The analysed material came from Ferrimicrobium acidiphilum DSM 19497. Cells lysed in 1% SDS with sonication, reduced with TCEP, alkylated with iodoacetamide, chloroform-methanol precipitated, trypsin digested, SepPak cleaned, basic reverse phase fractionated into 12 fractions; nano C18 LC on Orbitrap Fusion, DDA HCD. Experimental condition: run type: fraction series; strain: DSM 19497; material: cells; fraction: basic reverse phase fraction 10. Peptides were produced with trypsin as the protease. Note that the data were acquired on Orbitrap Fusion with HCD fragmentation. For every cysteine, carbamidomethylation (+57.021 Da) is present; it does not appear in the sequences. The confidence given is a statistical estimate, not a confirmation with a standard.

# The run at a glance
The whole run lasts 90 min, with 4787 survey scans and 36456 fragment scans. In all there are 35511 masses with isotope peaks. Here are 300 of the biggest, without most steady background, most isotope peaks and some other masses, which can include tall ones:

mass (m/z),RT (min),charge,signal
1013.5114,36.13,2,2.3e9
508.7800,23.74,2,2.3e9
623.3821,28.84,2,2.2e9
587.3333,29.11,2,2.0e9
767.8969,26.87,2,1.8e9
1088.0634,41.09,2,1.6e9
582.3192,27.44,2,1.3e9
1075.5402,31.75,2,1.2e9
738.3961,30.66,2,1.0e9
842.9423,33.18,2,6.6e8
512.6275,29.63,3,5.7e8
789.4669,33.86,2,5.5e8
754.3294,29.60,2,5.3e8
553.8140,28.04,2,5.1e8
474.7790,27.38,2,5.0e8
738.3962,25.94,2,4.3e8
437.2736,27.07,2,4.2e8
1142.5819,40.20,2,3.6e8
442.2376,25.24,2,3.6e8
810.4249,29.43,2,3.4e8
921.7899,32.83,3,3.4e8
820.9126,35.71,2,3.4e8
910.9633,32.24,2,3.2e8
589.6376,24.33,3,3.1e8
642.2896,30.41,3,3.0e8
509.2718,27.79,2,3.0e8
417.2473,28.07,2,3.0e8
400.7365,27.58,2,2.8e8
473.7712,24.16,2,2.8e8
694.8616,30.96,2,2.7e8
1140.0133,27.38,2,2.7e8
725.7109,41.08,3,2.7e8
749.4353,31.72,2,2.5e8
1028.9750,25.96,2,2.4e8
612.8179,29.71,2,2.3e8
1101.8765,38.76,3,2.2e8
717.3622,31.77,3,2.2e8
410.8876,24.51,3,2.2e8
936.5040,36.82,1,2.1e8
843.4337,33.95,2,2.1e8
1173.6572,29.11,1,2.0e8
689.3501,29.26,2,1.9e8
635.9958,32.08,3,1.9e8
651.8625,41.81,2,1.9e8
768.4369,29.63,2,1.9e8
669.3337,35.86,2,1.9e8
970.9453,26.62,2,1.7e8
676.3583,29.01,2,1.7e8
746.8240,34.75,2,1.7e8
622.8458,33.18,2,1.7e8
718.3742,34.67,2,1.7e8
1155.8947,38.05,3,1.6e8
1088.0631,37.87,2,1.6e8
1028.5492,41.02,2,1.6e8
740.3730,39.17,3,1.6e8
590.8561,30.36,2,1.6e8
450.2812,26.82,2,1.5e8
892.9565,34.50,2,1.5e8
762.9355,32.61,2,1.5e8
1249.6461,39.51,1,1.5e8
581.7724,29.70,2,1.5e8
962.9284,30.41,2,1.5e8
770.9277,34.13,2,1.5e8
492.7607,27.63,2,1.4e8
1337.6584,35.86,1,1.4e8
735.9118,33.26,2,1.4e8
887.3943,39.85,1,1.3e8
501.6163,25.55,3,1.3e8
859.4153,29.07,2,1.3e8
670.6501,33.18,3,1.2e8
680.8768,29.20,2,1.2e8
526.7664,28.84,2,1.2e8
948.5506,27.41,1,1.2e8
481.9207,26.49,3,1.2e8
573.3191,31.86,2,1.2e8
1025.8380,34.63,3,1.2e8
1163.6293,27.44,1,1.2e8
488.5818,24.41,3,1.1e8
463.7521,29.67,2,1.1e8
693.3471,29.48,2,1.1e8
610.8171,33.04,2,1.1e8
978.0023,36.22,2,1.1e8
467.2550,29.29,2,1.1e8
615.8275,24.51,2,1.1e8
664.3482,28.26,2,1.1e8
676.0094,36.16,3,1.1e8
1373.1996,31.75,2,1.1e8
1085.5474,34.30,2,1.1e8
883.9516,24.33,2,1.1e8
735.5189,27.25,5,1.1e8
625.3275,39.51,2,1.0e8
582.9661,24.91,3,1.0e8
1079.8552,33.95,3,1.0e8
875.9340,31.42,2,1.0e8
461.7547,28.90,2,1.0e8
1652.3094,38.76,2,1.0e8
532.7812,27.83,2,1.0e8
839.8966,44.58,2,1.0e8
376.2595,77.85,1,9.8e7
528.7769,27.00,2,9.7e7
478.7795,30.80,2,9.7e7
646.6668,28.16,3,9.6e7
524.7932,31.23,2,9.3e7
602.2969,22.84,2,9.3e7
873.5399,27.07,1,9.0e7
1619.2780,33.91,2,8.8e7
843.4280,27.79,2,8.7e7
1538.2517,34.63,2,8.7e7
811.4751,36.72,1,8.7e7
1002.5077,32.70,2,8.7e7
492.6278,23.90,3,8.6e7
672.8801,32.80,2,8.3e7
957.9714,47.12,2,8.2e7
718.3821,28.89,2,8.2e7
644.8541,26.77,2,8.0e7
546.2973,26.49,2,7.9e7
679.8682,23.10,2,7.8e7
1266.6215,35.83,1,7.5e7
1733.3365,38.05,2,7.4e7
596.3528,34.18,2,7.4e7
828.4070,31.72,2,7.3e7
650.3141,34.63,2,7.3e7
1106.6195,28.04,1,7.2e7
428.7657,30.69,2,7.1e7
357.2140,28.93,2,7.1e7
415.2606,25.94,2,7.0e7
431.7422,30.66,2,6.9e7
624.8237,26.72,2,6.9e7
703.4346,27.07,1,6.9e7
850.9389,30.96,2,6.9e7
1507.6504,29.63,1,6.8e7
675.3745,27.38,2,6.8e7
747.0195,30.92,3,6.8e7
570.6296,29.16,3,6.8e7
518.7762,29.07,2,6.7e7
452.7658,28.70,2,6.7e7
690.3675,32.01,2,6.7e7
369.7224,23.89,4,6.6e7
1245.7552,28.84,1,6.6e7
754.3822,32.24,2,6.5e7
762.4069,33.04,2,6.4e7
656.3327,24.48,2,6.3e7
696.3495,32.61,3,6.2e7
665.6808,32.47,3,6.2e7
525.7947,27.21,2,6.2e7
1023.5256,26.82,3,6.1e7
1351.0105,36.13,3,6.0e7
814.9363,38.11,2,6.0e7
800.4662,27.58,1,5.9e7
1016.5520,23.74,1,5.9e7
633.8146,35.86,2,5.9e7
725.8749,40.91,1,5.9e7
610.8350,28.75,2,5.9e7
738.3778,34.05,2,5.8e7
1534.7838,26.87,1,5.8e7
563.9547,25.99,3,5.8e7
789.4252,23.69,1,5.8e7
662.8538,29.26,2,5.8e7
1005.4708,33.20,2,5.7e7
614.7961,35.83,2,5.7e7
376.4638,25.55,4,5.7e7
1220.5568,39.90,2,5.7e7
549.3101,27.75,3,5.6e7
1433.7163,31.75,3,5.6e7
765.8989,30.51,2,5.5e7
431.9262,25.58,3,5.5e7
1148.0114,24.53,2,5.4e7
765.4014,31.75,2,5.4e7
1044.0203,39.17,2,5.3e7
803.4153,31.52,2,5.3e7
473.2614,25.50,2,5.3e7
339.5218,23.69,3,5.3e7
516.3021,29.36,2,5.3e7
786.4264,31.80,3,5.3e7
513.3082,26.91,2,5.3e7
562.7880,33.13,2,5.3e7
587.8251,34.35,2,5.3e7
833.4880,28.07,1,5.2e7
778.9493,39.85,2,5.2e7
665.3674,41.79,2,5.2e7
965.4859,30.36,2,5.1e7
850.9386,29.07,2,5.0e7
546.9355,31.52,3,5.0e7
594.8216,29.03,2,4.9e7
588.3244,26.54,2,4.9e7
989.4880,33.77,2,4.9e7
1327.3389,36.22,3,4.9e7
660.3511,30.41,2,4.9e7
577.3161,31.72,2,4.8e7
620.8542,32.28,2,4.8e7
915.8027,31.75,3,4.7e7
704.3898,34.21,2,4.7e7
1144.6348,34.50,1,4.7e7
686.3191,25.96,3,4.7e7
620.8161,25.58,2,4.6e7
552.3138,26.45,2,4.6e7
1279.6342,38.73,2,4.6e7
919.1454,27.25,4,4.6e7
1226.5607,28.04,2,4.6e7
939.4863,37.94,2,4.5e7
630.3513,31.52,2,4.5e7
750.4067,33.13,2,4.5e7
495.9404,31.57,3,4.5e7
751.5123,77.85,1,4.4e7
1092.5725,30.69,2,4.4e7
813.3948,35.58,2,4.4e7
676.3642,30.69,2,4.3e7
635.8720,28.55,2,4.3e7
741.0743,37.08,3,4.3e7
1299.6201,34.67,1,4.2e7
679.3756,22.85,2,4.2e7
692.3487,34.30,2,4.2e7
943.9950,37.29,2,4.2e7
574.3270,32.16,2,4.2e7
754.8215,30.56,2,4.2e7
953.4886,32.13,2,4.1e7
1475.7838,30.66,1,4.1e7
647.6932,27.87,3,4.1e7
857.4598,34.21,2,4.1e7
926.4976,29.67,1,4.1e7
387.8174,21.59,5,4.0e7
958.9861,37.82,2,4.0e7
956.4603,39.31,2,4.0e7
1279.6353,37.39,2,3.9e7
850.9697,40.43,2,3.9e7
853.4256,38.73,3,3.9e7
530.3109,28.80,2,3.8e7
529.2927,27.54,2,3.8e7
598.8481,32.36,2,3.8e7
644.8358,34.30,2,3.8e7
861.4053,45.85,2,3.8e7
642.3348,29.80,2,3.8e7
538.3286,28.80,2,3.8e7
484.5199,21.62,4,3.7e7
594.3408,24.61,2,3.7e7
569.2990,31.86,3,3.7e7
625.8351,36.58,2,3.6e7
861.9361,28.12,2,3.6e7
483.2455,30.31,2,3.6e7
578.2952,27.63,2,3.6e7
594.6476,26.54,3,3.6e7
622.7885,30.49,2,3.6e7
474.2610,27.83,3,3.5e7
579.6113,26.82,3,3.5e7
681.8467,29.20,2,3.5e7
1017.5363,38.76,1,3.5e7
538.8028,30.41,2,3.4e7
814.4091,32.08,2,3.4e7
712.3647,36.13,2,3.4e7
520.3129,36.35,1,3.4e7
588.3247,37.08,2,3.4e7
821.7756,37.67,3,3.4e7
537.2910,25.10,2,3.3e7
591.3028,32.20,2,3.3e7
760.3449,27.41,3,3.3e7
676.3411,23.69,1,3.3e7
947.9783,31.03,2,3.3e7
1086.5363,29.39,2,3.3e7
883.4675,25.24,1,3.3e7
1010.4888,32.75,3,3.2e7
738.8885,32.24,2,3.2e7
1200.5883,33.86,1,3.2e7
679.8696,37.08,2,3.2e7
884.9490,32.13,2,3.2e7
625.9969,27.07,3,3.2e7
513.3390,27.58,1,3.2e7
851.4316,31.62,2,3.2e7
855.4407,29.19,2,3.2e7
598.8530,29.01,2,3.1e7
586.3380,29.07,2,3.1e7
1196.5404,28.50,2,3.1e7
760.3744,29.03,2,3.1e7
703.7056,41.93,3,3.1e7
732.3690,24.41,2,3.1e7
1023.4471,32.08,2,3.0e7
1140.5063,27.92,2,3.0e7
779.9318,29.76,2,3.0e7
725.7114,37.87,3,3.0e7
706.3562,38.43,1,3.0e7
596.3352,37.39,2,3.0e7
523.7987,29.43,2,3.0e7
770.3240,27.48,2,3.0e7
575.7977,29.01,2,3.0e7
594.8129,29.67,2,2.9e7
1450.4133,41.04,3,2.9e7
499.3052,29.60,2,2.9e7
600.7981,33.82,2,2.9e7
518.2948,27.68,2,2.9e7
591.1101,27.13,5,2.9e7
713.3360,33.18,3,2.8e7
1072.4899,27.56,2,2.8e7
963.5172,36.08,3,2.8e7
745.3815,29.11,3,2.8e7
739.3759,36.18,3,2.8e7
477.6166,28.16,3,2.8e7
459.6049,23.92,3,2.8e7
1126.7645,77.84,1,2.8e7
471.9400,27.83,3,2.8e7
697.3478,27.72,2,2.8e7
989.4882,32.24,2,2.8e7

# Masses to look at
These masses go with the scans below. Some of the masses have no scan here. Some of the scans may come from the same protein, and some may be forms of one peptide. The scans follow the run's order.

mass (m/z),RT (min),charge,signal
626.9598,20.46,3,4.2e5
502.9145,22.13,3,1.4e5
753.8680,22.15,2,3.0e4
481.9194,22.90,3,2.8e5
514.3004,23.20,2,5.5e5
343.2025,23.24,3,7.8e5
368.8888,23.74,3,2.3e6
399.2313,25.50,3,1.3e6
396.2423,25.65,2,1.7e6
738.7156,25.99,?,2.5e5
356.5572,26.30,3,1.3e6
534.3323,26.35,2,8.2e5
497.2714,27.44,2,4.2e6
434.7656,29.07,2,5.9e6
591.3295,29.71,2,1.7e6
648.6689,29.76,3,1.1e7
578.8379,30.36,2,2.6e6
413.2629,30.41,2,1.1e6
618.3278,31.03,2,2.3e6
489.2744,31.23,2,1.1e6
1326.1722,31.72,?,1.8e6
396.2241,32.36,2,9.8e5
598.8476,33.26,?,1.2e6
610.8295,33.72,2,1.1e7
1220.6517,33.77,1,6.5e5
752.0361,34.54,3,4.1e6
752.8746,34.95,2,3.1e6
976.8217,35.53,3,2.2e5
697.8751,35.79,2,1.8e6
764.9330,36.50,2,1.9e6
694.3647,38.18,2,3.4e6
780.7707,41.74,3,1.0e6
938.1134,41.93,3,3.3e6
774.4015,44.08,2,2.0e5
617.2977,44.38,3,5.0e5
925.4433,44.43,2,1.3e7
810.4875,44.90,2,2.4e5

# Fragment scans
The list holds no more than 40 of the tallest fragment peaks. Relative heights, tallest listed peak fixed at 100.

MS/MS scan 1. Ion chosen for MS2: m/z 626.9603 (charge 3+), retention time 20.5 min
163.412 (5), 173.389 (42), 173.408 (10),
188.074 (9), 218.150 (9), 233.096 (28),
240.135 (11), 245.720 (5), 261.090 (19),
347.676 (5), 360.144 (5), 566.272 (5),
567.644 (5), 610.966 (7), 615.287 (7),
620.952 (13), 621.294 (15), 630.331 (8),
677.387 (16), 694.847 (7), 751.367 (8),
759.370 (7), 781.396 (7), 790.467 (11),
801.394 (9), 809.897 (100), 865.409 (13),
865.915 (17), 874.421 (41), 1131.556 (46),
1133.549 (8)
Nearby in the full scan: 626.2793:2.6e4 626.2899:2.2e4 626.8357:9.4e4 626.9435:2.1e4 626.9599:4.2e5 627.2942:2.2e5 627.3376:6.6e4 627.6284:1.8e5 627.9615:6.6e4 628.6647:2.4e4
Peptide: METEEKPTEEN[Deamidated]LTQAK
Probability correct: 45%
Alternative assignments: METEEKPTEENLTQ[Deamidated]AK [40%]
The site of the modification is ambiguous.
From: ATP synthase subunit beta (atpD1, A0A0D8FYN2)
Fragment assignments under the best match: y14^2+ at 809.897; y10 at 1131.556; y15^2+ at 874.421; a2 at 233.096; b2 at 261.090; y15-17^2+ at 865.915; parent-17^3+ at 621.294; parent-18^3+ at 620.952; y15-18^2+ at 865.409; y14-17^2+ at 801.394; y2 at 218.150; y11^2+ at 630.331; y13^2+ at 759.370; y12^2+ at 694.847; y10^2+ at 566.272

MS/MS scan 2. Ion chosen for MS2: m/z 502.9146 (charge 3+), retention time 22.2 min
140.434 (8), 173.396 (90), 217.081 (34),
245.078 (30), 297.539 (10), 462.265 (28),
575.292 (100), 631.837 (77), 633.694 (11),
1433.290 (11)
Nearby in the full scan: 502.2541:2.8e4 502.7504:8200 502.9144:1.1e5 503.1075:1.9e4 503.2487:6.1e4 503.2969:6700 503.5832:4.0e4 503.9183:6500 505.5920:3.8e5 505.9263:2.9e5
Peptide: DELSEEDKVTVSR
Probability correct: 90%
From: ATP synthase subunit beta (atpD1, A0A0D8FYN2)
Fragment assignments: y10^2+ at 575.292; y11^2+ at 631.837; a2 at 217.081; b2 at 245.078; y4 at 462.265

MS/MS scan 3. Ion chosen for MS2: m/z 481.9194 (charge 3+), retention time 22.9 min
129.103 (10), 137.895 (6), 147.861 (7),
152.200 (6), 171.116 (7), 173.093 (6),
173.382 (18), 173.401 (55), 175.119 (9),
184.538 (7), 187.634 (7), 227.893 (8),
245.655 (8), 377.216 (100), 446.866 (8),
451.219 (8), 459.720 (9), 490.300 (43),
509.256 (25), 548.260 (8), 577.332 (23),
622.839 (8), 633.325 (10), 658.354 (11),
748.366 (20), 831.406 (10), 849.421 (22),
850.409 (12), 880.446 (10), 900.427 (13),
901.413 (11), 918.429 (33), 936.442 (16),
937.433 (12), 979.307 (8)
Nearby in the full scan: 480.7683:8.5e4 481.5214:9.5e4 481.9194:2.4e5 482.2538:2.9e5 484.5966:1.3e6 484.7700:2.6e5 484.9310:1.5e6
Peptide: EALLHSDTSITTR
Probability correct: 99%
From: PhoU domain-containing protein (FEAC_14930, A0A0D8FUD1)
Fragment assignments: y3 at 377.216; y4 at 490.300; y9^2+ at 509.256; y5 at 577.332; b8-18 at 849.421; b7-18 at 748.366; b9-18 at 936.442; y8 at 880.446; b6-18 at 633.325; y1 at 175.119; y4^2+ at 245.655; a2 at 173.093

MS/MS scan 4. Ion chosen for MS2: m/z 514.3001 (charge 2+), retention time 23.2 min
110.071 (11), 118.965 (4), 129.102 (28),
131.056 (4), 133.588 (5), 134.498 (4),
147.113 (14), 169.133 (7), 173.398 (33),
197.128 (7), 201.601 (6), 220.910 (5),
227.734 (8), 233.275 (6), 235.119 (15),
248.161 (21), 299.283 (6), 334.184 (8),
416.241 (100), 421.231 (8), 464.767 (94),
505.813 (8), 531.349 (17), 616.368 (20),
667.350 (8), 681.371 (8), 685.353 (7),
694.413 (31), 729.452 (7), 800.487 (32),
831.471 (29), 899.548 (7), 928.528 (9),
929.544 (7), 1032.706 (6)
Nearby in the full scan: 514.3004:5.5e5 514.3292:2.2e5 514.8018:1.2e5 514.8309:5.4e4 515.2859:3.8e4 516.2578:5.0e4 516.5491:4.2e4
Peptide: VPHYGLLTK
Probability correct: 99%
From: Cysteine--tRNA ligase (cysS2, A0A0D8FT03)
Fragment assignments: y7^2+ at 416.241; y8^2+ at 464.767; y6 at 694.413; y7 at 831.471; y1-18 at 129.102; y2 at 248.161; y5 at 531.349; int(PH) at 235.119; y1 at 147.113; imm H at 110.071; y8 at 928.528; b6 at 667.350; b3 at 334.184; int(PHYGLL) at 681.371; a2 at 169.133; b2 at 197.128

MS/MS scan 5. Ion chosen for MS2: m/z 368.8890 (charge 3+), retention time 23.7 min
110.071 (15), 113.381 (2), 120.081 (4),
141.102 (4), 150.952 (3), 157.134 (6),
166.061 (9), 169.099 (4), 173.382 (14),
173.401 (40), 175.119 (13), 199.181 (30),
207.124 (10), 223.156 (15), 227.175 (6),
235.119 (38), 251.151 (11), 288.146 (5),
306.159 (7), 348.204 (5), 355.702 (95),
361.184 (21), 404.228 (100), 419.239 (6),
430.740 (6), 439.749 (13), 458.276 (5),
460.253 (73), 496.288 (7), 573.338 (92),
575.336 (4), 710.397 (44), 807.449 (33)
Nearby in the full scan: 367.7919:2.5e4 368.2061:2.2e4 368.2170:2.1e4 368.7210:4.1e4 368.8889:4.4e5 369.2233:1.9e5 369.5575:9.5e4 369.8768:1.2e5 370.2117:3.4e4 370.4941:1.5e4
Peptide: ILAPHIVGER
Probability correct: 99%
From: ATP synthase subunit beta (atpD1, A0A0D8FYN2)
Fragment assignments: y7^2+ at 404.228; y6^2+ at 355.702; y5 at 573.338; y4 at 460.253; y6 at 710.397; int(PH) at 235.119; y7 at 807.449; a2 at 199.181; y3 at 361.184; int(HI-28) at 223.156; imm H at 110.071; y1 at 175.119; y8^2+ at 439.749; int(HI) at 251.151; int(PH-28) at 207.124; int(APH) at 306.159; y9^2+ at 496.288; b2 at 227.175; int(LAPH) at 419.239; y8-18^2+ at 430.740; int(PHI) at 348.204; int(AP) at 169.099; int(AP-28) at 141.102

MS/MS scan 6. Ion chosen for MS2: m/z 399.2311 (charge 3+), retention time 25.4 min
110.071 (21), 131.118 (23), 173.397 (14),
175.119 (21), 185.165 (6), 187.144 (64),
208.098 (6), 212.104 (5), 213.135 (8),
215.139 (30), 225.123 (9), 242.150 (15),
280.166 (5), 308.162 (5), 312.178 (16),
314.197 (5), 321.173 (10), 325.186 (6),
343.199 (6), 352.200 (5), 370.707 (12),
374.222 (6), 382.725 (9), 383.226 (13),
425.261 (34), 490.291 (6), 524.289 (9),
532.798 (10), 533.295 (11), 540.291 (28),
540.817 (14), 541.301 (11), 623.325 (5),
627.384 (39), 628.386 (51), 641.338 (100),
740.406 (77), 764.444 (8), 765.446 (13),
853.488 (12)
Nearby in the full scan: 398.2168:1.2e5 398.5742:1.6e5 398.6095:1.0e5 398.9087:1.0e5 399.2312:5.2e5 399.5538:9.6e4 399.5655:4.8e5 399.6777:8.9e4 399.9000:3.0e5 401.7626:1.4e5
Peptide: LQTLVTDLHR
Probability correct: 99%
From: Uncharacterized protein (FEAC_11770, A0A0D8FVA4)
Fragment assignments: y5 at 641.338; y6 at 740.406; int(TL-28) at 187.144; y3 at 425.261; int(TL) at 215.139; y4 at 540.291; y1 at 175.119; imm H at 110.071; y2 at 312.178; b2 at 242.150; y6^2+ at 370.707; y7 at 853.488; y9-18^2+ isotope at 533.295; y9-18^2+ at 532.798; y5^2+ at 321.173; b2-17 at 225.123; y3^2+ at 213.135; b3-18 at 325.186; b3 at 343.199; y5-18 at 623.325

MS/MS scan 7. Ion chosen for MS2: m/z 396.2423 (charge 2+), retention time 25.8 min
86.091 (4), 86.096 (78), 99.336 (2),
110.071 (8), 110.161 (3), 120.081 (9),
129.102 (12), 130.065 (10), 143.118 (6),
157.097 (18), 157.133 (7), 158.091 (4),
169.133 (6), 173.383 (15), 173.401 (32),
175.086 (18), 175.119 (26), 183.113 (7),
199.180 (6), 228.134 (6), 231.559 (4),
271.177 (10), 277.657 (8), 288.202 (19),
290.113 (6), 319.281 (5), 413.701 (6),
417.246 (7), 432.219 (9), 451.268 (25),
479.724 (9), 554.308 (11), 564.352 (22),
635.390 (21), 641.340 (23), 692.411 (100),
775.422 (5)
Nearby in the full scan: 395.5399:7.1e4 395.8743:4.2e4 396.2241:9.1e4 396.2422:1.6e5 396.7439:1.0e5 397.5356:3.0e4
Peptide: VGALYLR
Probability correct: 99%
From: Esterase EstB (estB, A0A0D8FW47)
Fragment assignments: y6 at 692.411; imm L/I at 86.096; y1 at 175.119; y3 at 451.268; y4 at 564.352; y5 at 635.390; y2 at 288.202; b2 at 157.097; a2 at 129.102; y2-17 at 271.177; b3 at 228.134; y1-17 at 158.091

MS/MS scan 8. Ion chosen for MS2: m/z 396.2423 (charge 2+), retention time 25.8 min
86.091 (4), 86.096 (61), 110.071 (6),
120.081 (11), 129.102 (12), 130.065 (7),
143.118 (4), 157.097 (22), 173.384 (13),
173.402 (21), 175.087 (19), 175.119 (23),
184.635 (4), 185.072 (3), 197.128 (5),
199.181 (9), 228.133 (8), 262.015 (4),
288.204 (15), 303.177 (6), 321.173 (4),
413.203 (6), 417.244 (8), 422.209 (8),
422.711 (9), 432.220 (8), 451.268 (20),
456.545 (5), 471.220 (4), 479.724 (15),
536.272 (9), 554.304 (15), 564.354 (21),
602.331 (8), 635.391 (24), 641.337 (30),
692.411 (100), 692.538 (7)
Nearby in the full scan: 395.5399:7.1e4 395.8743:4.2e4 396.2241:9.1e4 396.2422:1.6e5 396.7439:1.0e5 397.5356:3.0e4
The same precursor as scan 7 and at about the same time. The peaks in common include scan 7's b2, b3, y1, y2, y3, y4, y5 and y6.
Peptide: VGALYLR
Probability correct: 99%
From: Esterase EstB (estB, A0A0D8FW47)
Fragment assignments: y6 at 692.411; imm L/I at 86.096; y5 at 635.391; y1 at 175.119; b2 at 157.097; y4 at 564.354; y3 at 451.268; y2 at 288.204; a2 at 129.102; b3 at 228.133

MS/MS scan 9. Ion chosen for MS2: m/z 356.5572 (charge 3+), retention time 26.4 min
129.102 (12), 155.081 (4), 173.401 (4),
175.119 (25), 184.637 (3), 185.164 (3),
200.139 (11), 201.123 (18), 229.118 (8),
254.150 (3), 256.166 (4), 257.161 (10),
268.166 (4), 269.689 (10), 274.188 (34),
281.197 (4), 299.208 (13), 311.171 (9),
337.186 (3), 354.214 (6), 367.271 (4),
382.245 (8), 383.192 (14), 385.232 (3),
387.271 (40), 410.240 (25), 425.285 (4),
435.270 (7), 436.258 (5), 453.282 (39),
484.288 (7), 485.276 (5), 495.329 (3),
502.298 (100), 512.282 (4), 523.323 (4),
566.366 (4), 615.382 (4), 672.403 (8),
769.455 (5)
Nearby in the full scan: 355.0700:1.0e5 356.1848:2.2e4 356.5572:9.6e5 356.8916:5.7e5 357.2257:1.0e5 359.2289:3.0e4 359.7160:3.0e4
Peptide: AKVPGIDLVR
Probability correct: 99%
From: Glutamate-1-semialdehyde 2,1-aminomutase (hemL, A0A0D8FXG7)
Fragment assignments: y4 at 502.298; y3 at 387.271; b5 at 453.282; y2 at 274.188; y1 at 175.119; int(ID-28) at 201.123; int(PGID) at 383.192; b3 at 299.208; b2 at 200.139; y2-17 at 257.161; int(KVPG) at 382.245; y6 at 672.403; int(ID) at 229.118; y4-18 at 484.288; b5-18 at 435.270; b5-17 at 436.258; y4-17 at 485.276; y7 at 769.455; b3-18 at 281.197; int(PG) at 155.081; b6 at 566.366; a5 at 425.285; y5 at 615.382; int(PGI) at 268.166; int(VPG) at 254.150; y7^2+ at 385.232

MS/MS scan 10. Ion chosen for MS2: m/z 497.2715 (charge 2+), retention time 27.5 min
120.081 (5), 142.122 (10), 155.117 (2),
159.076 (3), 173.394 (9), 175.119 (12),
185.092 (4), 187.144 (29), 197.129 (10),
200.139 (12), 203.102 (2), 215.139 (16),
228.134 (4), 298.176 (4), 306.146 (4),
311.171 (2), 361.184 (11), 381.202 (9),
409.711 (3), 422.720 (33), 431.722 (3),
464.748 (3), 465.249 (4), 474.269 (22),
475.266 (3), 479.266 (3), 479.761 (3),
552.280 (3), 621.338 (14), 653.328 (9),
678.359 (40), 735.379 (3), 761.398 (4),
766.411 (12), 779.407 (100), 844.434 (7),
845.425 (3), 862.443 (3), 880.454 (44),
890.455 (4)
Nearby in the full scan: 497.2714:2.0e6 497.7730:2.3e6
Peptide: ITTGFLADR
Probability correct: 99%
From: Major facilitator superfamily protein (FEAC_11860, A0A0D8FUV4)
Fragment assignments: y7 at 779.407; y8 at 880.454; y6 at 678.359; a2 at 187.144; y4 at 474.269; b2 at 215.139; y5 at 621.338; y1 at 175.119; y3 at 361.184; b2-18 at 197.129; y7-18^2+ at 381.202; imm F at 120.081; int(TGF) at 306.146; y7-18 at 761.398; b3-18 at 298.176; int(TT-18) at 185.092; y8-18 at 862.443; y8-18^2+ at 431.722; int(TG) at 159.076; int(TT) at 203.102; y5^2+ at 311.171

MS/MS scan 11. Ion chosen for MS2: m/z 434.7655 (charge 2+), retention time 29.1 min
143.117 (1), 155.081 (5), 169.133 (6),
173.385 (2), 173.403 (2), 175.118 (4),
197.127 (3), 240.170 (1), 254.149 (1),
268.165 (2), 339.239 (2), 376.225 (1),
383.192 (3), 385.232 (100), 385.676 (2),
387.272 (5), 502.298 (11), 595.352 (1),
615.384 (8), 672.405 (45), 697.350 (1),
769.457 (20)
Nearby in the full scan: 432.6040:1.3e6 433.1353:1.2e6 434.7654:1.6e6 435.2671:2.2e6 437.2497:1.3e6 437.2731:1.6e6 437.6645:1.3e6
Against scan 9, this peptide measures about 199.13 Da lighter. The peaks in common include scan 9's y1, y3, y4, y5, y6, y7 and y7^2+. Shifted by that mass: scan 9's b5 to 254.149 (b3 here).
Peptide: VPGIDLVR
Probability correct: 99%
From: Glutamate-1-semialdehyde 2,1-aminomutase (hemL, A0A0D8FXG7)
Fragment assignments: y7^2+ at 385.232; y6 at 672.405; y7 at 769.457; y4 at 502.298; y5 at 615.384; a2 at 169.133; int(PG) at 155.081; y3 at 387.272; y1 at 175.118; b2 at 197.127; int(PGID) at 383.192; int(PGI) at 268.165; b3 at 254.149; b6 at 595.352; y7-18^2+ at 376.225

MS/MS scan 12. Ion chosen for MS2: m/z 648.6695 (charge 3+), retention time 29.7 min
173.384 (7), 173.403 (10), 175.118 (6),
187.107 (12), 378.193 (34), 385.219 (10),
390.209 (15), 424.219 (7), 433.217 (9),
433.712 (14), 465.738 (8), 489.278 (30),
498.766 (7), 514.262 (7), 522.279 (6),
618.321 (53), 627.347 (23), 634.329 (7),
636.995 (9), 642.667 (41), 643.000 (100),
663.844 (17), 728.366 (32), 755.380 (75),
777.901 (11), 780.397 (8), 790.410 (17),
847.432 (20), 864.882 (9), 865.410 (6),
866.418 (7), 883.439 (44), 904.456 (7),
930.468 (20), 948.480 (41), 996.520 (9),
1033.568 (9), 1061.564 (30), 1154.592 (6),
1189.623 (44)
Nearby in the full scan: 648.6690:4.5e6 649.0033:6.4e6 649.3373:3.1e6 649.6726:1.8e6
Peptide: RIDELYGTLQHEVSQR
Probability correct: 99%
From: PhoU domain-containing protein (FEAC_14930, A0A0D8FUD1)
Fragment assignments: parent-17^3+ at 643.000; y6 at 755.380; y5 at 618.321; b10 at 1189.623; y7 at 883.439; b8 at 948.480; parent-18^3+ at 642.667; y6^2+ at 378.193; b12^2+ at 728.366; y4 at 489.278; b9 at 1061.564; b5 at 627.347; b7 at 847.432; b8-18 at 930.468; b11^2+ at 663.844; b6 at 790.410; y3 at 390.209; y7-17^2+ at 433.712; int(VS) at 187.107; b13^2+ at 777.901; b3 at 385.219; a9 at 1033.568; y7-18^2+ at 433.217; y8 at 996.520; y13^2+ at 780.397; b8-18^2+ at 465.738; b4 at 514.262; y7-17 at 866.418; b7^2+ at 424.219; y8^2+ at 498.766; y10 at 1154.592; y1 at 175.118; b9-18^2+ at 522.279

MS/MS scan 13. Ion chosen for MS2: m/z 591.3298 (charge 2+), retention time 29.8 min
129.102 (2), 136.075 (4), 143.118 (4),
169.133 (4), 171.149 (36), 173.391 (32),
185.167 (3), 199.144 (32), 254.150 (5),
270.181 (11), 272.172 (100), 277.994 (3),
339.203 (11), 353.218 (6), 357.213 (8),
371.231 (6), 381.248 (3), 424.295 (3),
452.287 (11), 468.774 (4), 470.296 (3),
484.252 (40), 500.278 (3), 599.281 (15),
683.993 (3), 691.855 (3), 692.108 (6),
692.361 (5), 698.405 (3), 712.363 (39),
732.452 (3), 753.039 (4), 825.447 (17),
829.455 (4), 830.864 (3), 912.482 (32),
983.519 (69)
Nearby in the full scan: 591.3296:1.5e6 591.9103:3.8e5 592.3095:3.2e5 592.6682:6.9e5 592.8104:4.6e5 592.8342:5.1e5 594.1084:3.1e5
Peptide: VVASILDPDPR
Probability correct: 99%
From: Riboflavin biosynthesis protein RibD (ribD2, A0A0D8FST3)
Fragment assignments: y2 at 272.172; y9 at 983.519; y4 at 484.252; y6 at 712.363; a2 at 171.149; y8 at 912.482; b2 at 199.144; y7 at 825.447; y5 at 599.281; b4-18 at 339.203; b3 at 270.181; b5-18 at 452.287; b4 at 357.213; int(VASI) at 371.231; b5 at 470.296; b7 at 698.405

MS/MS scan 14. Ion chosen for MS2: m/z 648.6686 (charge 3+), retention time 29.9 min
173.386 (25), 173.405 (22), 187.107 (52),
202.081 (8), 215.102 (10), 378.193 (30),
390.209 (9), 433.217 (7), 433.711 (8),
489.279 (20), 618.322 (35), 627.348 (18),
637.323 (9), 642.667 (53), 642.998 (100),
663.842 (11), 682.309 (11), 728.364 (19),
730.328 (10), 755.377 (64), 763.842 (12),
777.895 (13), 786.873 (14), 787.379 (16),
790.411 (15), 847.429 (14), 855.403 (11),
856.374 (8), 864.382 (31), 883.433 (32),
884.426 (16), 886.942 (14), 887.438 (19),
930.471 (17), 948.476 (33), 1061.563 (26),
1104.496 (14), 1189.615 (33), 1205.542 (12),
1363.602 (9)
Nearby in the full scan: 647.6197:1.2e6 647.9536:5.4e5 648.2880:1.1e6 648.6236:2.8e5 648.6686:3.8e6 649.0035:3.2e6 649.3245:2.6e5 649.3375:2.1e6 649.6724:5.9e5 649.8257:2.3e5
The same precursor as scan 12 and at about the same time. The peaks in common include that scan's b12^2+, b13^2+, y3, y4, y5, y6, y6^2+ and y7.
Peptide: RIDELYGTLQHEVSQR
Probability correct: 99%
From: PhoU domain-containing protein (FEAC_14930, A0A0D8FUD1)
Fragment assignments: parent-17^3+ at 642.998; y6 at 755.377; parent-18^3+ at 642.667; int(VS) at 187.107; y5 at 618.322; b8 at 948.476; b10 at 1189.615; y7 at 883.433; y6^2+ at 378.193; b9 at 1061.563; y4 at 489.279; b12^2+ at 728.364; b5 at 627.348; b8-18 at 930.471; b6 at 790.411; b7 at 847.429; b13^2+ at 777.895; b11^2+ at 663.842; y3 at 390.209; y7-17^2+ at 433.711; y7-18^2+ at 433.217

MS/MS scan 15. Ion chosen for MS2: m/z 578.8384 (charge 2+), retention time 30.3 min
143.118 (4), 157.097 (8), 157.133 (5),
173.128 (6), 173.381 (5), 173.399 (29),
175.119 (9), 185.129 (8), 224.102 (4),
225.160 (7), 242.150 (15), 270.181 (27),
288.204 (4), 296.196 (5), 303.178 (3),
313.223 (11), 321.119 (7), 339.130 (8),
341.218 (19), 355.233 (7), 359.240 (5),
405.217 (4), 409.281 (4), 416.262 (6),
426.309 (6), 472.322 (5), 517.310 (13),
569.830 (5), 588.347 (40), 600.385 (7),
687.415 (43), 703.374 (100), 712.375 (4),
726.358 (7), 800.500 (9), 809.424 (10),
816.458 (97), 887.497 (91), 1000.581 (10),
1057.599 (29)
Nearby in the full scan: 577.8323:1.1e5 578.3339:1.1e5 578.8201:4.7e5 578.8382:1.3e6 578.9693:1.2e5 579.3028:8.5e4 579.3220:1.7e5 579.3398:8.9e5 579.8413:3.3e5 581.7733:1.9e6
Peptide: VGLALDATIQR
Probability correct: 99%
From: Aspartyl/glutamyl-tRNA(Asn/Gln) amidotransferase subunit B (gatB, A0A0D8FYL8)
Fragment assignments: y6 at 703.374; y7 at 816.458; y8 at 887.497; y5 at 588.347; y10 at 1057.599; b3 at 270.181; b4 at 341.218; int(IQ) at 242.150; y4 at 517.310; a4 at 313.223; y9 at 1000.581; y1 at 175.119; int(LA) at 185.129; b2 at 157.097; int(GLAL) at 355.233; y3 at 416.262; int(LA-28) at 157.133; parent-18^2+ at 569.830; y2 at 303.178

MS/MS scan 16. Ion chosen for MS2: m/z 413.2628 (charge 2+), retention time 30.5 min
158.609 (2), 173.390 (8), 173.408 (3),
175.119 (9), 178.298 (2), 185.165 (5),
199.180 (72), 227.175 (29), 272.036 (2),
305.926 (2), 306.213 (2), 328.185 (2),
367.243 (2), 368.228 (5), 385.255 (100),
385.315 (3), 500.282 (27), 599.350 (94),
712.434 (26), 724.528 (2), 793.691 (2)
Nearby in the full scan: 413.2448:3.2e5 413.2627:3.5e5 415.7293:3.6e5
Peptide: LLVDPLR
Probability correct: 99%
From: Riboflavin biosynthesis protein RibD (ribD2, A0A0D8FST3)
Fragment assignments: y3 at 385.255; y5 at 599.350; a2 at 199.180; b2 at 227.175; y4 at 500.282; y6 at 712.434; y1 at 175.119; y3-17 at 368.228; int(LVD) at 328.185; y3-18 at 367.243

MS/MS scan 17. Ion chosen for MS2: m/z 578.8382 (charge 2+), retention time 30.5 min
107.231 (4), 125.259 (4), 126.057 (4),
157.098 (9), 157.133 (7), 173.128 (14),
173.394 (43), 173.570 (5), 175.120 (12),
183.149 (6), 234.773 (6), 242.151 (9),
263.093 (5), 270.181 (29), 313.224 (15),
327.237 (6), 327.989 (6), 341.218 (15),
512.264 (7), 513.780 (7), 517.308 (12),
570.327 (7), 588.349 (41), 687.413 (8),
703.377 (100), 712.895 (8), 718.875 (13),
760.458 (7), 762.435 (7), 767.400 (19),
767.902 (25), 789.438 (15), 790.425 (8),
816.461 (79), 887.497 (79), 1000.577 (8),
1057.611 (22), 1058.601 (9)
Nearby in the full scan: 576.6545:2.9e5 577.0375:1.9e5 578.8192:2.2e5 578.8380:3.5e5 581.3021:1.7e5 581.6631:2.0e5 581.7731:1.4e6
The same precursor as scan 15 and at about the same time. The peaks in common include that scan's y1, y4, y5, y6, y7, y8, y9 and y10.
Peptide: VGLALDATIQR
Probability correct: 99%
From: Aspartyl/glutamyl-tRNA(Asn/Gln) amidotransferase subunit B (gatB, A0A0D8FYL8)
Fragment assignments: y6 at 703.377; y7 at 816.461; y8 at 887.497; y5 at 588.349; b3 at 270.181; y10 at 1057.611; a4 at 313.224; b4 at 341.218; y1 at 175.120; y4 at 517.308; b2 at 157.098; int(IQ) at 242.151; y9 at 1000.577; parent-17^2+ at 570.327

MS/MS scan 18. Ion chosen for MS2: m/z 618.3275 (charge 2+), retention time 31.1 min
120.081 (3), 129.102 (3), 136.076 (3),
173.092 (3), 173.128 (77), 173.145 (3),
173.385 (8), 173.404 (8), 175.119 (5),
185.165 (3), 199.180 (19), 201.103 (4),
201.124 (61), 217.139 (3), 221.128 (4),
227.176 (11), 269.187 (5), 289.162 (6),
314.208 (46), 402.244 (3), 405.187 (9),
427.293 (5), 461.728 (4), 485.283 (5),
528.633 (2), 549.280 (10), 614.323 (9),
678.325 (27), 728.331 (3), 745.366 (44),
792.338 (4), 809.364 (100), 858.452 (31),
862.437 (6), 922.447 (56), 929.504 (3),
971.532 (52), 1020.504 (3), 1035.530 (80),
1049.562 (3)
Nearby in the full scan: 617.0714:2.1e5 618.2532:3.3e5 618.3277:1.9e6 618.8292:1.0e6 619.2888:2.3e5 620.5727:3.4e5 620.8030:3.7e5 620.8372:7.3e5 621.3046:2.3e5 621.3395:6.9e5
Peptide: TVLIMEM[Oxidation]INR
Probability correct: 99%
From: ATP synthase subunit beta (atpD1, A0A0D8FYN2)
Fragment assignments: y6 at 809.364; y8 at 1035.530; a2 at 173.128; b2 at 201.124; y7 at 922.447; y8-64 at 971.532; b3 at 314.208; y6-64 at 745.366; y7-64 at 858.452; y5 at 678.325; int(LI-28) at 199.180; int(LI) at 227.176; y4 at 549.280; y6^2+ at 405.187; y5-64 at 614.323; y2 at 289.162; y1 at 175.119; y4-64 at 485.283; b4 at 427.293; y7^2+ at 461.728; y6-17 at 792.338; y3 at 402.244

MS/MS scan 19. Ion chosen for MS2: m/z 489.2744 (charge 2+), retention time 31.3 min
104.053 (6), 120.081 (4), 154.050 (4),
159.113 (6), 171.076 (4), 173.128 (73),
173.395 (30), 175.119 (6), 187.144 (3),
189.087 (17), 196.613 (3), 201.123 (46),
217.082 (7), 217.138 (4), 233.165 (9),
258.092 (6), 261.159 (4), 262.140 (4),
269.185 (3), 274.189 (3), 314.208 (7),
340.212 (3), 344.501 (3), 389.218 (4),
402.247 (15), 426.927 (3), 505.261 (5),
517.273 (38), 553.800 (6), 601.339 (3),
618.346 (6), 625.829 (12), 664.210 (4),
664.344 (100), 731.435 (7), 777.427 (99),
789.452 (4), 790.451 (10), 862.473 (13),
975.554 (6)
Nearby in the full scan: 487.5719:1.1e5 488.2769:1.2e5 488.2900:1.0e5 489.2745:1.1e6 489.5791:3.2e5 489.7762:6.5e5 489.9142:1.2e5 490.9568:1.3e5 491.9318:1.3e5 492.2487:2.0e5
Peptide: SLLFDQVR
Probability correct: 99%
From: Cysteine--tRNA ligase (cysS2, A0A0D8FT03)
Fragment assignments: y5 at 664.344; y6 at 777.427; a2 at 173.128; b2 at 201.123; y4 at 517.273; y3 at 402.247; int(LF-28) at 233.165; b3 at 314.208; y1 at 175.119; y6^2+ at 389.218; imm F at 120.081; int(LF) at 261.159; y2 at 274.189

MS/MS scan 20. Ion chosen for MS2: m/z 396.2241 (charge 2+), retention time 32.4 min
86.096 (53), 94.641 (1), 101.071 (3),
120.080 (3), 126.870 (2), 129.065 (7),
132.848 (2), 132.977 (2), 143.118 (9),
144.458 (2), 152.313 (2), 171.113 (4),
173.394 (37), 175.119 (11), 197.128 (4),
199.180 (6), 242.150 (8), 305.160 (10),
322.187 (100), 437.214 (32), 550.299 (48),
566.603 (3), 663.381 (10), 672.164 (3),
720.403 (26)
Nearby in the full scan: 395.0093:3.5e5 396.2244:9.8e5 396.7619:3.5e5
Peptide: AGLLDFR
Probability correct: 99%
From: Oligopeptide transport ATP-binding protein OppF (oppF1, A0A0D8FR66)
Fragment assignments: y2 at 322.187; imm L/I at 86.096; y4 at 550.299; y3 at 437.214; y6 at 720.403; y1 at 175.119; y5 at 663.381; y2-17 at 305.160; int(GL-28) at 143.118; b3 at 242.150; b2 at 129.065; int(GL) at 171.113; a2 at 101.071; imm F at 120.080

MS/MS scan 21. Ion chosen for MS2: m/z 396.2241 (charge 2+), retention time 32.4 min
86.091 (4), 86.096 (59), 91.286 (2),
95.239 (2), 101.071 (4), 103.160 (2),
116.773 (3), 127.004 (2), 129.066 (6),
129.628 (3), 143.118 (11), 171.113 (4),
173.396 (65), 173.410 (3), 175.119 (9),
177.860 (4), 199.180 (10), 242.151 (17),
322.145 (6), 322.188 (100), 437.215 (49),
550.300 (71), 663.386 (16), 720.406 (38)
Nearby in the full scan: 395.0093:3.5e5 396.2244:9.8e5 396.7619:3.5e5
Same precursor as scan 20 and at about the same time. Shared peaks include that scan's b2, b3, y1, y2, y3, y4, y5 and y6.
Peptide: AGLLDFR
Probability correct: 99%
From: Oligopeptide transport ATP-binding protein OppF (oppF1, A0A0D8FR66)
Fragment assignments: y2 at 322.188; y4 at 550.300; imm L/I at 86.096; y3 at 437.215; y6 at 720.406; b3 at 242.151; y5 at 663.386; int(GL-28) at 143.118; y1 at 175.119; b2 at 129.066; int(GL) at 171.113; a2 at 101.071

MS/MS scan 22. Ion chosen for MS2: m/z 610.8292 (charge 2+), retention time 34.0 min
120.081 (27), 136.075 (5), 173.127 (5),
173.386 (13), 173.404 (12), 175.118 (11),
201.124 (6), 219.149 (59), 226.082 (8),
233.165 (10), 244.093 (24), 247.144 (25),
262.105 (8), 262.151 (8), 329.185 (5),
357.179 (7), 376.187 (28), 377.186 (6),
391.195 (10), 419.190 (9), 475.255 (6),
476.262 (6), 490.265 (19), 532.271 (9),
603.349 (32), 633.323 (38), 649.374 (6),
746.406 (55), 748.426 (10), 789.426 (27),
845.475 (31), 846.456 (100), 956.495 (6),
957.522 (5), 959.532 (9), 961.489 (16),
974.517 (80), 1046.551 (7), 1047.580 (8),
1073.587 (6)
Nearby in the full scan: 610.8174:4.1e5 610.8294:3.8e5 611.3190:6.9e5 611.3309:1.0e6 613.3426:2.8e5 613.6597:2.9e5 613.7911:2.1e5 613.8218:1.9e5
Peptide: FVEVLTLEDR
Probability correct: 99%
From: Aspartyl/glutamyl-tRNA(Asn/Gln) amidotransferase subunit B (gatB, A0A0D8FYL8)
Fragment assignments: y8 at 974.517; a2 at 219.149; y6 at 746.406; y5 at 633.323; y7 at 845.475; b3 at 376.187; imm F at 120.081; b2 at 247.144; y1 at 175.118; y4 at 532.271; y3 at 419.190; b9 at 1046.551; b4 at 475.255; y9 at 1073.587
Probably co-isolated: SSSIGWLVESR/2 at m/z 610.82, with b3 at 262.105; y2 at 262.151; y3 at 391.195; y4 at 490.265; y5 at 603.349; y6 at 789.426; y8 at 959.532

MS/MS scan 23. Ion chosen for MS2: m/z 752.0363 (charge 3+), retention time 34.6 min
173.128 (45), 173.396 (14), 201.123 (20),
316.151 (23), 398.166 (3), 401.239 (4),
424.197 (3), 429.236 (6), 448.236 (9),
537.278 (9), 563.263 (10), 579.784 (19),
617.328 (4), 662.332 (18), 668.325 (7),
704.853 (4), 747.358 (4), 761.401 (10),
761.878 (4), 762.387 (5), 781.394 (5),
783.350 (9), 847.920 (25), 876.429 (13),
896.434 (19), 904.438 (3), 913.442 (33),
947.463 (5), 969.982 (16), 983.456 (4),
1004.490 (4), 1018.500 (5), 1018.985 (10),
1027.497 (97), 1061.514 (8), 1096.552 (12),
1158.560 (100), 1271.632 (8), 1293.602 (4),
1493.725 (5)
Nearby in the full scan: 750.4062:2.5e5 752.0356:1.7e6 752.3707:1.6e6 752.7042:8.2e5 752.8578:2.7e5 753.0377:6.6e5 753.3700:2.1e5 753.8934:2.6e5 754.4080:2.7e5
Peptide: TVDLMTANHLPGGADVVDLCR
Probability correct: 99%
From: Esterase EstB (estB, A0A0D8FW47)
Fragment assignments: y11 at 1158.560; y19^2+ at 1027.497; a2 at 173.128; y17^2+ at 913.442; y16^2+ at 847.920; b3 at 316.151; b2 at 201.123; y11^2+ at 579.784; y5 at 662.332; y18^2+ at 969.982; y7 at 876.429; b10 at 1096.552; y6 at 761.401; y4 at 563.263; y19-17^2+ at 1018.985; y3 at 448.236; y10 at 1061.514; y12 at 1271.632; b4 at 429.236; y19-18^2+ at 1018.500; y14^2+ isotope at 762.387; b15 at 1493.725; y8 at 947.463; b15^2+ at 747.358; b9 at 983.456; y13^2+ at 704.853; a4 at 401.239; y14^2+ at 761.878; y9 at 1004.490; int(TANH) at 424.197; y17-18^2+ at 904.438; int(PGGAD) at 398.166

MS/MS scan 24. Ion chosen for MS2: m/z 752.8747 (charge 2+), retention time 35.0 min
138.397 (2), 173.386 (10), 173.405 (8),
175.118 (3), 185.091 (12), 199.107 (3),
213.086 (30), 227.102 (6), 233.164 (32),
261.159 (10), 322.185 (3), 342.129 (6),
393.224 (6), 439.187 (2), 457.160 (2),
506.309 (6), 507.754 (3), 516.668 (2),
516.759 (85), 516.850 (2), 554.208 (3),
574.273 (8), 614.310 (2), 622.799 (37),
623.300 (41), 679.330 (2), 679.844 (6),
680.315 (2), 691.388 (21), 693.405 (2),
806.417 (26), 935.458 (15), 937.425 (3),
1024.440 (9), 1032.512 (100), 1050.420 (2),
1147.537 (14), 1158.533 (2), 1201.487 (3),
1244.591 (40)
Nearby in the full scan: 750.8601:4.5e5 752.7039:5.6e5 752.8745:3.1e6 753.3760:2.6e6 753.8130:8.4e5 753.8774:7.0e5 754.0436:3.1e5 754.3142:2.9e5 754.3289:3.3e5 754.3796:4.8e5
Peptide: FLPDPEDGQLAFR
Probability correct: 99%
From: TIGR04255 family protein (FEAC_19840, A0A0D8FTJ7)
Fragment assignments: y9 at 1032.512; y9^2+ at 516.759; y11^2+ isotope at 623.300; y11 at 1244.591; y11^2+ at 622.799; a2 at 233.164; int(PD) at 213.086; y7 at 806.417; y6 at 691.388; y8 at 935.458; y10 at 1147.537; int(PD-28) at 185.091; b2 at 261.159; y10^2+ at 574.273; y3 at 393.224; int(PE) at 227.102; y4 at 506.309; int(DPE) at 342.129; y9-18^2+ at 507.754; y2 at 322.185; int(PDPED) at 554.208; y1 at 175.118; int(PE-28) at 199.107

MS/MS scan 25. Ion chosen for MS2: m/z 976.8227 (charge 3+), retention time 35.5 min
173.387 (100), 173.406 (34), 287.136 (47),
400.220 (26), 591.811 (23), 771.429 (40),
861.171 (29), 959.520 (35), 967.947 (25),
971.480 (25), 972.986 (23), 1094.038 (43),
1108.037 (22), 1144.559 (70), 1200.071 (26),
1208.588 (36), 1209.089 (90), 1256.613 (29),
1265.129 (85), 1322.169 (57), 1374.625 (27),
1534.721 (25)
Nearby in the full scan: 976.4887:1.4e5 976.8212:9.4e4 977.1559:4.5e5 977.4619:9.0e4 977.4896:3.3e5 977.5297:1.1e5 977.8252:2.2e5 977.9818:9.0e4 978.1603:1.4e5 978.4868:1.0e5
Peptide: SAQILQTNQAYSMHQEVEVPLLDASR
Probability correct: 90%
From: Flagellar assembly factor FliW (fliW, A0A0D8FUF3)
Fragment assignments: y21^2+ isotope at 1209.089; y22^2+ at 1265.129; y20^2+ at 1144.559; b3 at 287.136; y19^2+ at 1094.038; y7 at 771.429; y21^2+ at 1208.588; y22-17^2+ at 1256.613; b4 at 400.220; y21-17^2+ at 1200.071; y17^2+ at 972.986

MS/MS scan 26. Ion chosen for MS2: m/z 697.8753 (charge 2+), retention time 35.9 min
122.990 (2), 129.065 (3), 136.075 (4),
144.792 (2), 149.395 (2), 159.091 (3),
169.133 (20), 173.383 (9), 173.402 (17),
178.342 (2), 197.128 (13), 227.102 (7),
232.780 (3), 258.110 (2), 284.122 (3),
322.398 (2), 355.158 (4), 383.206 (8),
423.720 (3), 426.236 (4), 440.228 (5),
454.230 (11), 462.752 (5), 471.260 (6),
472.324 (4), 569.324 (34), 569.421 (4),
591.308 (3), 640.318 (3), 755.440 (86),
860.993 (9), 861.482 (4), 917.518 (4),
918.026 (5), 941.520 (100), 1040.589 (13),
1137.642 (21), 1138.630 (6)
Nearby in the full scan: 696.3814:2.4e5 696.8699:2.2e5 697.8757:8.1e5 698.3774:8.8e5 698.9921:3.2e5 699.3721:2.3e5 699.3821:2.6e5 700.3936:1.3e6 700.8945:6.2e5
Peptide: AGEPVWGPEILAR
Probability correct: 99%
From: Uncharacterized protein (FEAC_28350, A0A0D8FQ51)
Fragment assignments: y8 at 941.520; y7 at 755.440; y10^2+ at 569.324; y10 at 1137.642; int(PV-28) at 169.133; int(PV) at 197.128; y9 at 1040.589; b5 at 454.230; int(PVW) at 383.206; int(EP) at 227.102; y8^2+ at 471.260; y8-17^2+ at 462.752; int(PVWG) at 440.228; a5 at 426.236; b4 at 355.158; y4 at 472.324; int(GEP) at 284.122; imm W at 159.091; b2 at 129.065; b3 at 258.110

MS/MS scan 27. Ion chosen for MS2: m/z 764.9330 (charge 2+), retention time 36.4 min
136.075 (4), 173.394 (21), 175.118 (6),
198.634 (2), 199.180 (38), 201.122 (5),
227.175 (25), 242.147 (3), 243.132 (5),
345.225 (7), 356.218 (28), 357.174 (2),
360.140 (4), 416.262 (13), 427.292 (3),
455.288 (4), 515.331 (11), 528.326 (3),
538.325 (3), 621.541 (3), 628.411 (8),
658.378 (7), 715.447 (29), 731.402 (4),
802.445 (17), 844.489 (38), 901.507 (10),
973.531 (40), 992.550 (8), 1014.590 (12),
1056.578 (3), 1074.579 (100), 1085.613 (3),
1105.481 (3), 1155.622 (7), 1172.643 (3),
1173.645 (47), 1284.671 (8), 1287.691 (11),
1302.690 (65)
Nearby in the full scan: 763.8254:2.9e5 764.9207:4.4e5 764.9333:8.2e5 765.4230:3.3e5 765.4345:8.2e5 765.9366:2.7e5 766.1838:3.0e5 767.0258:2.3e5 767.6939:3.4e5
Peptide: LIEVTEQ[Deamidated]SLVAGIR
Probability correct: 99%
From: Methionine aminopeptidase (map, A0A0D8FXP9)
Fragment assignments: y10 at 1074.579; y12 at 1302.690; y11 at 1173.645; y9 at 973.531; y8 at 844.489; a2 at 199.180; y7 at 715.447; b3 at 356.218; b2 at 227.175; y4 at 416.262; y5 at 515.331; y6 at 628.411; y12-18 at 1284.671; y3 at 345.225; y1 at 175.118; int(VT) at 201.122; int(IE) at 243.132; int(TEQ[Deamidated]) at 360.140; b4 at 455.288; b5-18 at 538.325; y10-18 at 1056.578; a4 at 427.292

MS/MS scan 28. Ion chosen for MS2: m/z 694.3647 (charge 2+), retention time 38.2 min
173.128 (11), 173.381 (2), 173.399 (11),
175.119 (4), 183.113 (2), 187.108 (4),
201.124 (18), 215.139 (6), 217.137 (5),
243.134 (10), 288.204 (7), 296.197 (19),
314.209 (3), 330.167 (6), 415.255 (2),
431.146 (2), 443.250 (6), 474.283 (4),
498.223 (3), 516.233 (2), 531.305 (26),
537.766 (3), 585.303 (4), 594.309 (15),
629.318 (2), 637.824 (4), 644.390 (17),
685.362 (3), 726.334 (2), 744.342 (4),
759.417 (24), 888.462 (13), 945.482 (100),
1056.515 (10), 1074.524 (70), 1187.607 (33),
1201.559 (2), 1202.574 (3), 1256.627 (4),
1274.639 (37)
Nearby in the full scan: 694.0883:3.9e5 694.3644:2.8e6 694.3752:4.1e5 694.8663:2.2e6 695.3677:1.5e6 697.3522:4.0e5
Peptide: ISLEGQ[Deamidated]DIGWLR
Probability correct: 99%
From: TIGR04255 family protein (FEAC_19840, A0A0D8FTJ7)
Fragment assignments: y8 at 945.482; y9 at 1074.524; y11 at 1274.639; y10 at 1187.607; y4 at 531.305; y6 at 759.417; b3-18 at 296.197; b2 at 201.124; y5 at 644.390; y10^2+ at 594.309; y7 at 888.462; a2 at 173.128; y9-18 at 1056.515; int(LE) at 243.134; y2 at 288.204; int(SLE) at 330.167; b4 at 443.250; int(LE-28) at 215.139; y3 at 474.283; y1 at 175.119; y11-18 at 1256.627; b7 at 744.342; y10-18^2+ at 585.303; y11^2+ at 637.824; y9^2+ at 537.766; parent-18^2+ at 685.362; b3 at 314.209; b2-18 at 183.113; a4 at 415.255; b7-18 at 726.334; b6 at 629.318

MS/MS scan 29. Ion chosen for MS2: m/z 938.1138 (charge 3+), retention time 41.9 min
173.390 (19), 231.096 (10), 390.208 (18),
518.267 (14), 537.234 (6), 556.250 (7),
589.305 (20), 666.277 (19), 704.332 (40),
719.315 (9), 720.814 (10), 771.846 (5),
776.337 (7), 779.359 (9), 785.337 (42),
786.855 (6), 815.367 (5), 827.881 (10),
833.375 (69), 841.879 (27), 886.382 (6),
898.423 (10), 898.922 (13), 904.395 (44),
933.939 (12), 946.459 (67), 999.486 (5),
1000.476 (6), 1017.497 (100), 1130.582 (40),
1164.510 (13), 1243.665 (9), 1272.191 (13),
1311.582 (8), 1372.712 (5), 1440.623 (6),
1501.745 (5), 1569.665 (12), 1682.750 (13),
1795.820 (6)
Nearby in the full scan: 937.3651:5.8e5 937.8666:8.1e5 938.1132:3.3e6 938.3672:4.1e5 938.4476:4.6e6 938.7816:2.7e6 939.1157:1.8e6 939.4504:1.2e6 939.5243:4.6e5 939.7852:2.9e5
Peptide: EHFAAYGQPYFEELIALEDAQSQR
Probability correct: 95%
From: Galactose-1-phosphate uridylyltransferase (FEAC_00740, A0A0D8FYY5)
Fragment assignments: y9 at 1017.497; y7 at 833.375; y8 at 946.459; b8 at 904.395; b13^2+ at 785.337; y10 at 1130.582; y6 at 704.332; b14^2+ at 841.879; y5 at 589.305; int(PYFEE) at 666.277; y3 at 390.208; y4 at 518.267; b10 at 1164.510; b14 at 1682.750; b15^2+ isotope at 898.922; b16^2+ at 933.939; b13 at 1569.665; b12^2+ at 720.814; b15^2+ at 898.423; int(PYFEEL) at 779.359; b6 at 719.315; y11 at 1243.665; b11 at 1311.582; b7 at 776.337; b5 at 556.250; b8-18 at 886.382; y9-17 at 1000.476; b15 at 1795.820; b12 at 1440.623; int(PYFE) at 537.234; y12 at 1372.712; y7-18 at 815.367; y9-18 at 999.486; y13 at 1501.745

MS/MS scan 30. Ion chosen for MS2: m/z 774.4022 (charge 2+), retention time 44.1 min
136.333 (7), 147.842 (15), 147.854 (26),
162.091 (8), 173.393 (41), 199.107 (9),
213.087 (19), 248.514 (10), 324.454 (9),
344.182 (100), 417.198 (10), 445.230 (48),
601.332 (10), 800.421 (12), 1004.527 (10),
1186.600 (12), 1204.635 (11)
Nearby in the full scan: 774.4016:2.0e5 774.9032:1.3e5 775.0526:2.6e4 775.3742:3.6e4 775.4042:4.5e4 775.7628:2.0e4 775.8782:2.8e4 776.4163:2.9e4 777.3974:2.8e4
Peptide: IAEGGASTLFGVTPDL
Probability correct: 60%
From: Glutamate-1-semialdehyde 2,1-aminomutase (hemL, A0A0D8FXG7), if the peptide is right
Fragment assignments: y3 at 344.182; y4 at 445.230; int(PD) at 213.087; b9 at 800.421; b13-18 at 1186.600; b13 at 1204.635; int(TP) at 199.107

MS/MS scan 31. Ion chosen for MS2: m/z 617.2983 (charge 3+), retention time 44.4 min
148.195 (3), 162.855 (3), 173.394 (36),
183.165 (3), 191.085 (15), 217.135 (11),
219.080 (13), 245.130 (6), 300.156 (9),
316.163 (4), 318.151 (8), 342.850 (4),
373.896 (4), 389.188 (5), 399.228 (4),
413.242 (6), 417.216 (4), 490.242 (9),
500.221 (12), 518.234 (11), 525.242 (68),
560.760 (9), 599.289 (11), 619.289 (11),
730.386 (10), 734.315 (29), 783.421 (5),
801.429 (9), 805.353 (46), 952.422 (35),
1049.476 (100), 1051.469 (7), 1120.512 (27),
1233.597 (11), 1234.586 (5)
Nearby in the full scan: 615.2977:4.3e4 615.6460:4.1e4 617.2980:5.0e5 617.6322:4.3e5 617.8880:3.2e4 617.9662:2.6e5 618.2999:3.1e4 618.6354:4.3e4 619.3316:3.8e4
Peptide: SMVAEVIAPFADEWER
Probability correct: 99%
From: Aspartyl/glutamyl-tRNA(Asn/Gln) amidotransferase subunit B (gatB, A0A0D8FYL8)
Fragment assignments: y8 at 1049.476; y8^2+ at 525.242; y6 at 805.353; y7 at 952.422; y5 at 734.315; y9 at 1120.512; a2 at 191.085; b2 at 219.080; b5-18 at 500.221; b5 at 518.234; b6-18 at 599.289; int(PF-28) at 217.135; y10 at 1233.597; y4 at 619.289; b7 at 730.386; y3 at 490.242; y9^2+ at 560.760; b8 at 801.429; int(VAE) at 300.156; b3 at 318.151; int(AEVI) at 413.242; int(PF) at 245.130; b4 at 389.188; int(VAEV) at 399.228

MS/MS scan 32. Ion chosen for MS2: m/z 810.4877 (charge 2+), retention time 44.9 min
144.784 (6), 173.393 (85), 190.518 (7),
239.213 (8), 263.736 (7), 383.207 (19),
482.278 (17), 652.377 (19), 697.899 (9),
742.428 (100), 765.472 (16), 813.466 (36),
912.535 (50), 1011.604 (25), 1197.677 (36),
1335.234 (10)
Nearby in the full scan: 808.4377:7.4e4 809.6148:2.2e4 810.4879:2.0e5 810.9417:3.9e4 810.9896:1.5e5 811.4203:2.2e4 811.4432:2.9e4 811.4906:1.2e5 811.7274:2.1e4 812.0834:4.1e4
Peptide: LLPVWVVAPPIPYR
Probability correct: 90%
From: ABC transporter domain-containing protein (FEAC_06090, A0A0D8FWL7)
Fragment assignments: y6 at 742.428; y8 at 912.535; y10 at 1197.677; y7 at 813.466; y9 at 1011.604; int(PVW) at 383.207; int(PVWV) at 482.278

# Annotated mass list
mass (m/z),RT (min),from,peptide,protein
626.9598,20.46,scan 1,METEEKPTEEN[Deamidated]LTQAK (site uncertain),atpD1
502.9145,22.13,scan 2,DELSEEDKVTVSR,atpD1
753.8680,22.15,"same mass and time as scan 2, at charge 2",DELSEEDKVTVSR,atpD1
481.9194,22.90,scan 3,EALLHSDTSITTR,PhoU domain-containing protein (A0A0D8FUD1)
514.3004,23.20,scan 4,VPHYGLLTK,cysS2
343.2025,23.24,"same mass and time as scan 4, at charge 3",VPHYGLLTK,cysS2
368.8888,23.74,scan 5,ILAPHIVGER,atpD1
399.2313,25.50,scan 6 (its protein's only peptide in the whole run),LQTLVTDLHR,Uncharacterized protein (A0A0D8FVA4) (rests on one peptide)
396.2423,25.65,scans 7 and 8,VGALYLR,estB
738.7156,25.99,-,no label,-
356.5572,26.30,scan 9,AKVPGIDLVR,hemL
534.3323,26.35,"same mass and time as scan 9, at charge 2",AKVPGIDLVR,hemL
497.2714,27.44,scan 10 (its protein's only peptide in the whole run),ITTGFLADR,Major facilitator superfamily protein (A0A0D8FUV4) (rests on one peptide)
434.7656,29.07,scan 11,VPGIDLVR,hemL
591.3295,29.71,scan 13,VVASILDPDPR,ribD2
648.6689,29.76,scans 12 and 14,RIDELYGTLQHEVSQR,PhoU domain-containing protein (A0A0D8FUD1)
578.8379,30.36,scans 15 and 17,VGLALDATIQR,gatB
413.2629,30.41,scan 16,LLVDPLR,ribD2
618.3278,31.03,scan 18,TVLIMEM[Oxidation]INR,atpD1
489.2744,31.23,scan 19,SLLFDQVR,cysS2
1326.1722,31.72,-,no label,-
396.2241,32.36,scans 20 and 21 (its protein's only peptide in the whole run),AGLLDFR,oppF1 (rests on one peptide)
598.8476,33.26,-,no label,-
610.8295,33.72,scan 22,FVEVLTLEDR,gatB
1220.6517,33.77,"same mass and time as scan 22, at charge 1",FVEVLTLEDR,gatB
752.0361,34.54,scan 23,TVDLMTANHLPGGADVVDLCR,estB
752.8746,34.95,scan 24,FLPDPEDGQLAFR,TIGR04255 family protein (A0A0D8FTJ7)
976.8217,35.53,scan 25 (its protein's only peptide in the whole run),SAQILQTNQAYSMHQEVEVPLLDASR,fliW (rests on one peptide)
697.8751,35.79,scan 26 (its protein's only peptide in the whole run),AGEPVWGPEILAR,Uncharacterized protein (A0A0D8FQ51) (rests on one peptide)
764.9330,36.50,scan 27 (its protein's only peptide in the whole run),LIEVTEQ[Deamidated]SLVAGIR,map (rests on one peptide)
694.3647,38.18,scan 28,ISLEGQ[Deamidated]DIGWLR,TIGR04255 family protein (A0A0D8FTJ7)
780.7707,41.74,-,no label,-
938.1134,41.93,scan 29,EHFAAYGQPYFEELIALEDAQSQR,Galactose-1-phosphate uridylyltransferase (A0A0D8FYY5)
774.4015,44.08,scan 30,IAEGGASTLFGVTPDL (uncertain),"hemL, if the peptide is right"
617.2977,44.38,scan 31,SMVAEVIAPFADEWER,gatB
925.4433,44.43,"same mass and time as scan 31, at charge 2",SMVAEVIAPFADEWER,gatB
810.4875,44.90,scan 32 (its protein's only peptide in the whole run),LLPVWVVAPPIPYR,ABC transporter domain-containing protein (A0A0D8FWL7) (rests on one peptide)

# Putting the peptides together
- Scans 1, 2, 5 and 18: 4 peptides of ATP synthase subunit beta (atpD1, A0A0D8FYN2). These scans cover residues 1-16, 176-185, 364-373 and 401-413 of its 482 residues.
- Scans 3, 12 and 14: 2 peptides of PhoU domain-containing protein (FEAC_14930, A0A0D8FUD1). These scans cover residues 32-44 and 51-66 of its 218 residues.
- Scans 4 and 19: 2 peptides of Cysteine--tRNA ligase (cysS2, A0A0D8FT03). These scans cover residues 148-156 and 352-359 of its 449 residues.
- Scans 7, 8 and 23: 2 peptides of Esterase EstB (estB, A0A0D8FW47). These scans cover residues 240-246 and 304-324 of its 407 residues.
- Scans 9 and 11: 2 peptides of Glutamate-1-semialdehyde 2,1-aminomutase (hemL, A0A0D8FXG7). These scans cover residues 108-117 of its 433 residues. Scan 30 may belong here too.
- Scans 13 and 16: 2 peptides of Riboflavin biosynthesis protein RibD (ribD2, A0A0D8FST3). These scans cover residues 96-106 and 302-308 of its 351 residues.
- Scans 15, 17, 22 and 31: 3 peptides of Aspartyl/glutamyl-tRNA(Asn/Gln) amidotransferase subunit B (gatB, A0A0D8FYL8). These scans cover residues 72-82, 377-386 and 427-442 of its 487 residues.
- Scans 24 and 28: 2 peptides of TIGR04255 family protein (FEAC_19840, A0A0D8FTJ7). These scans cover residues 181-193 and 196-207 of its 273 residues.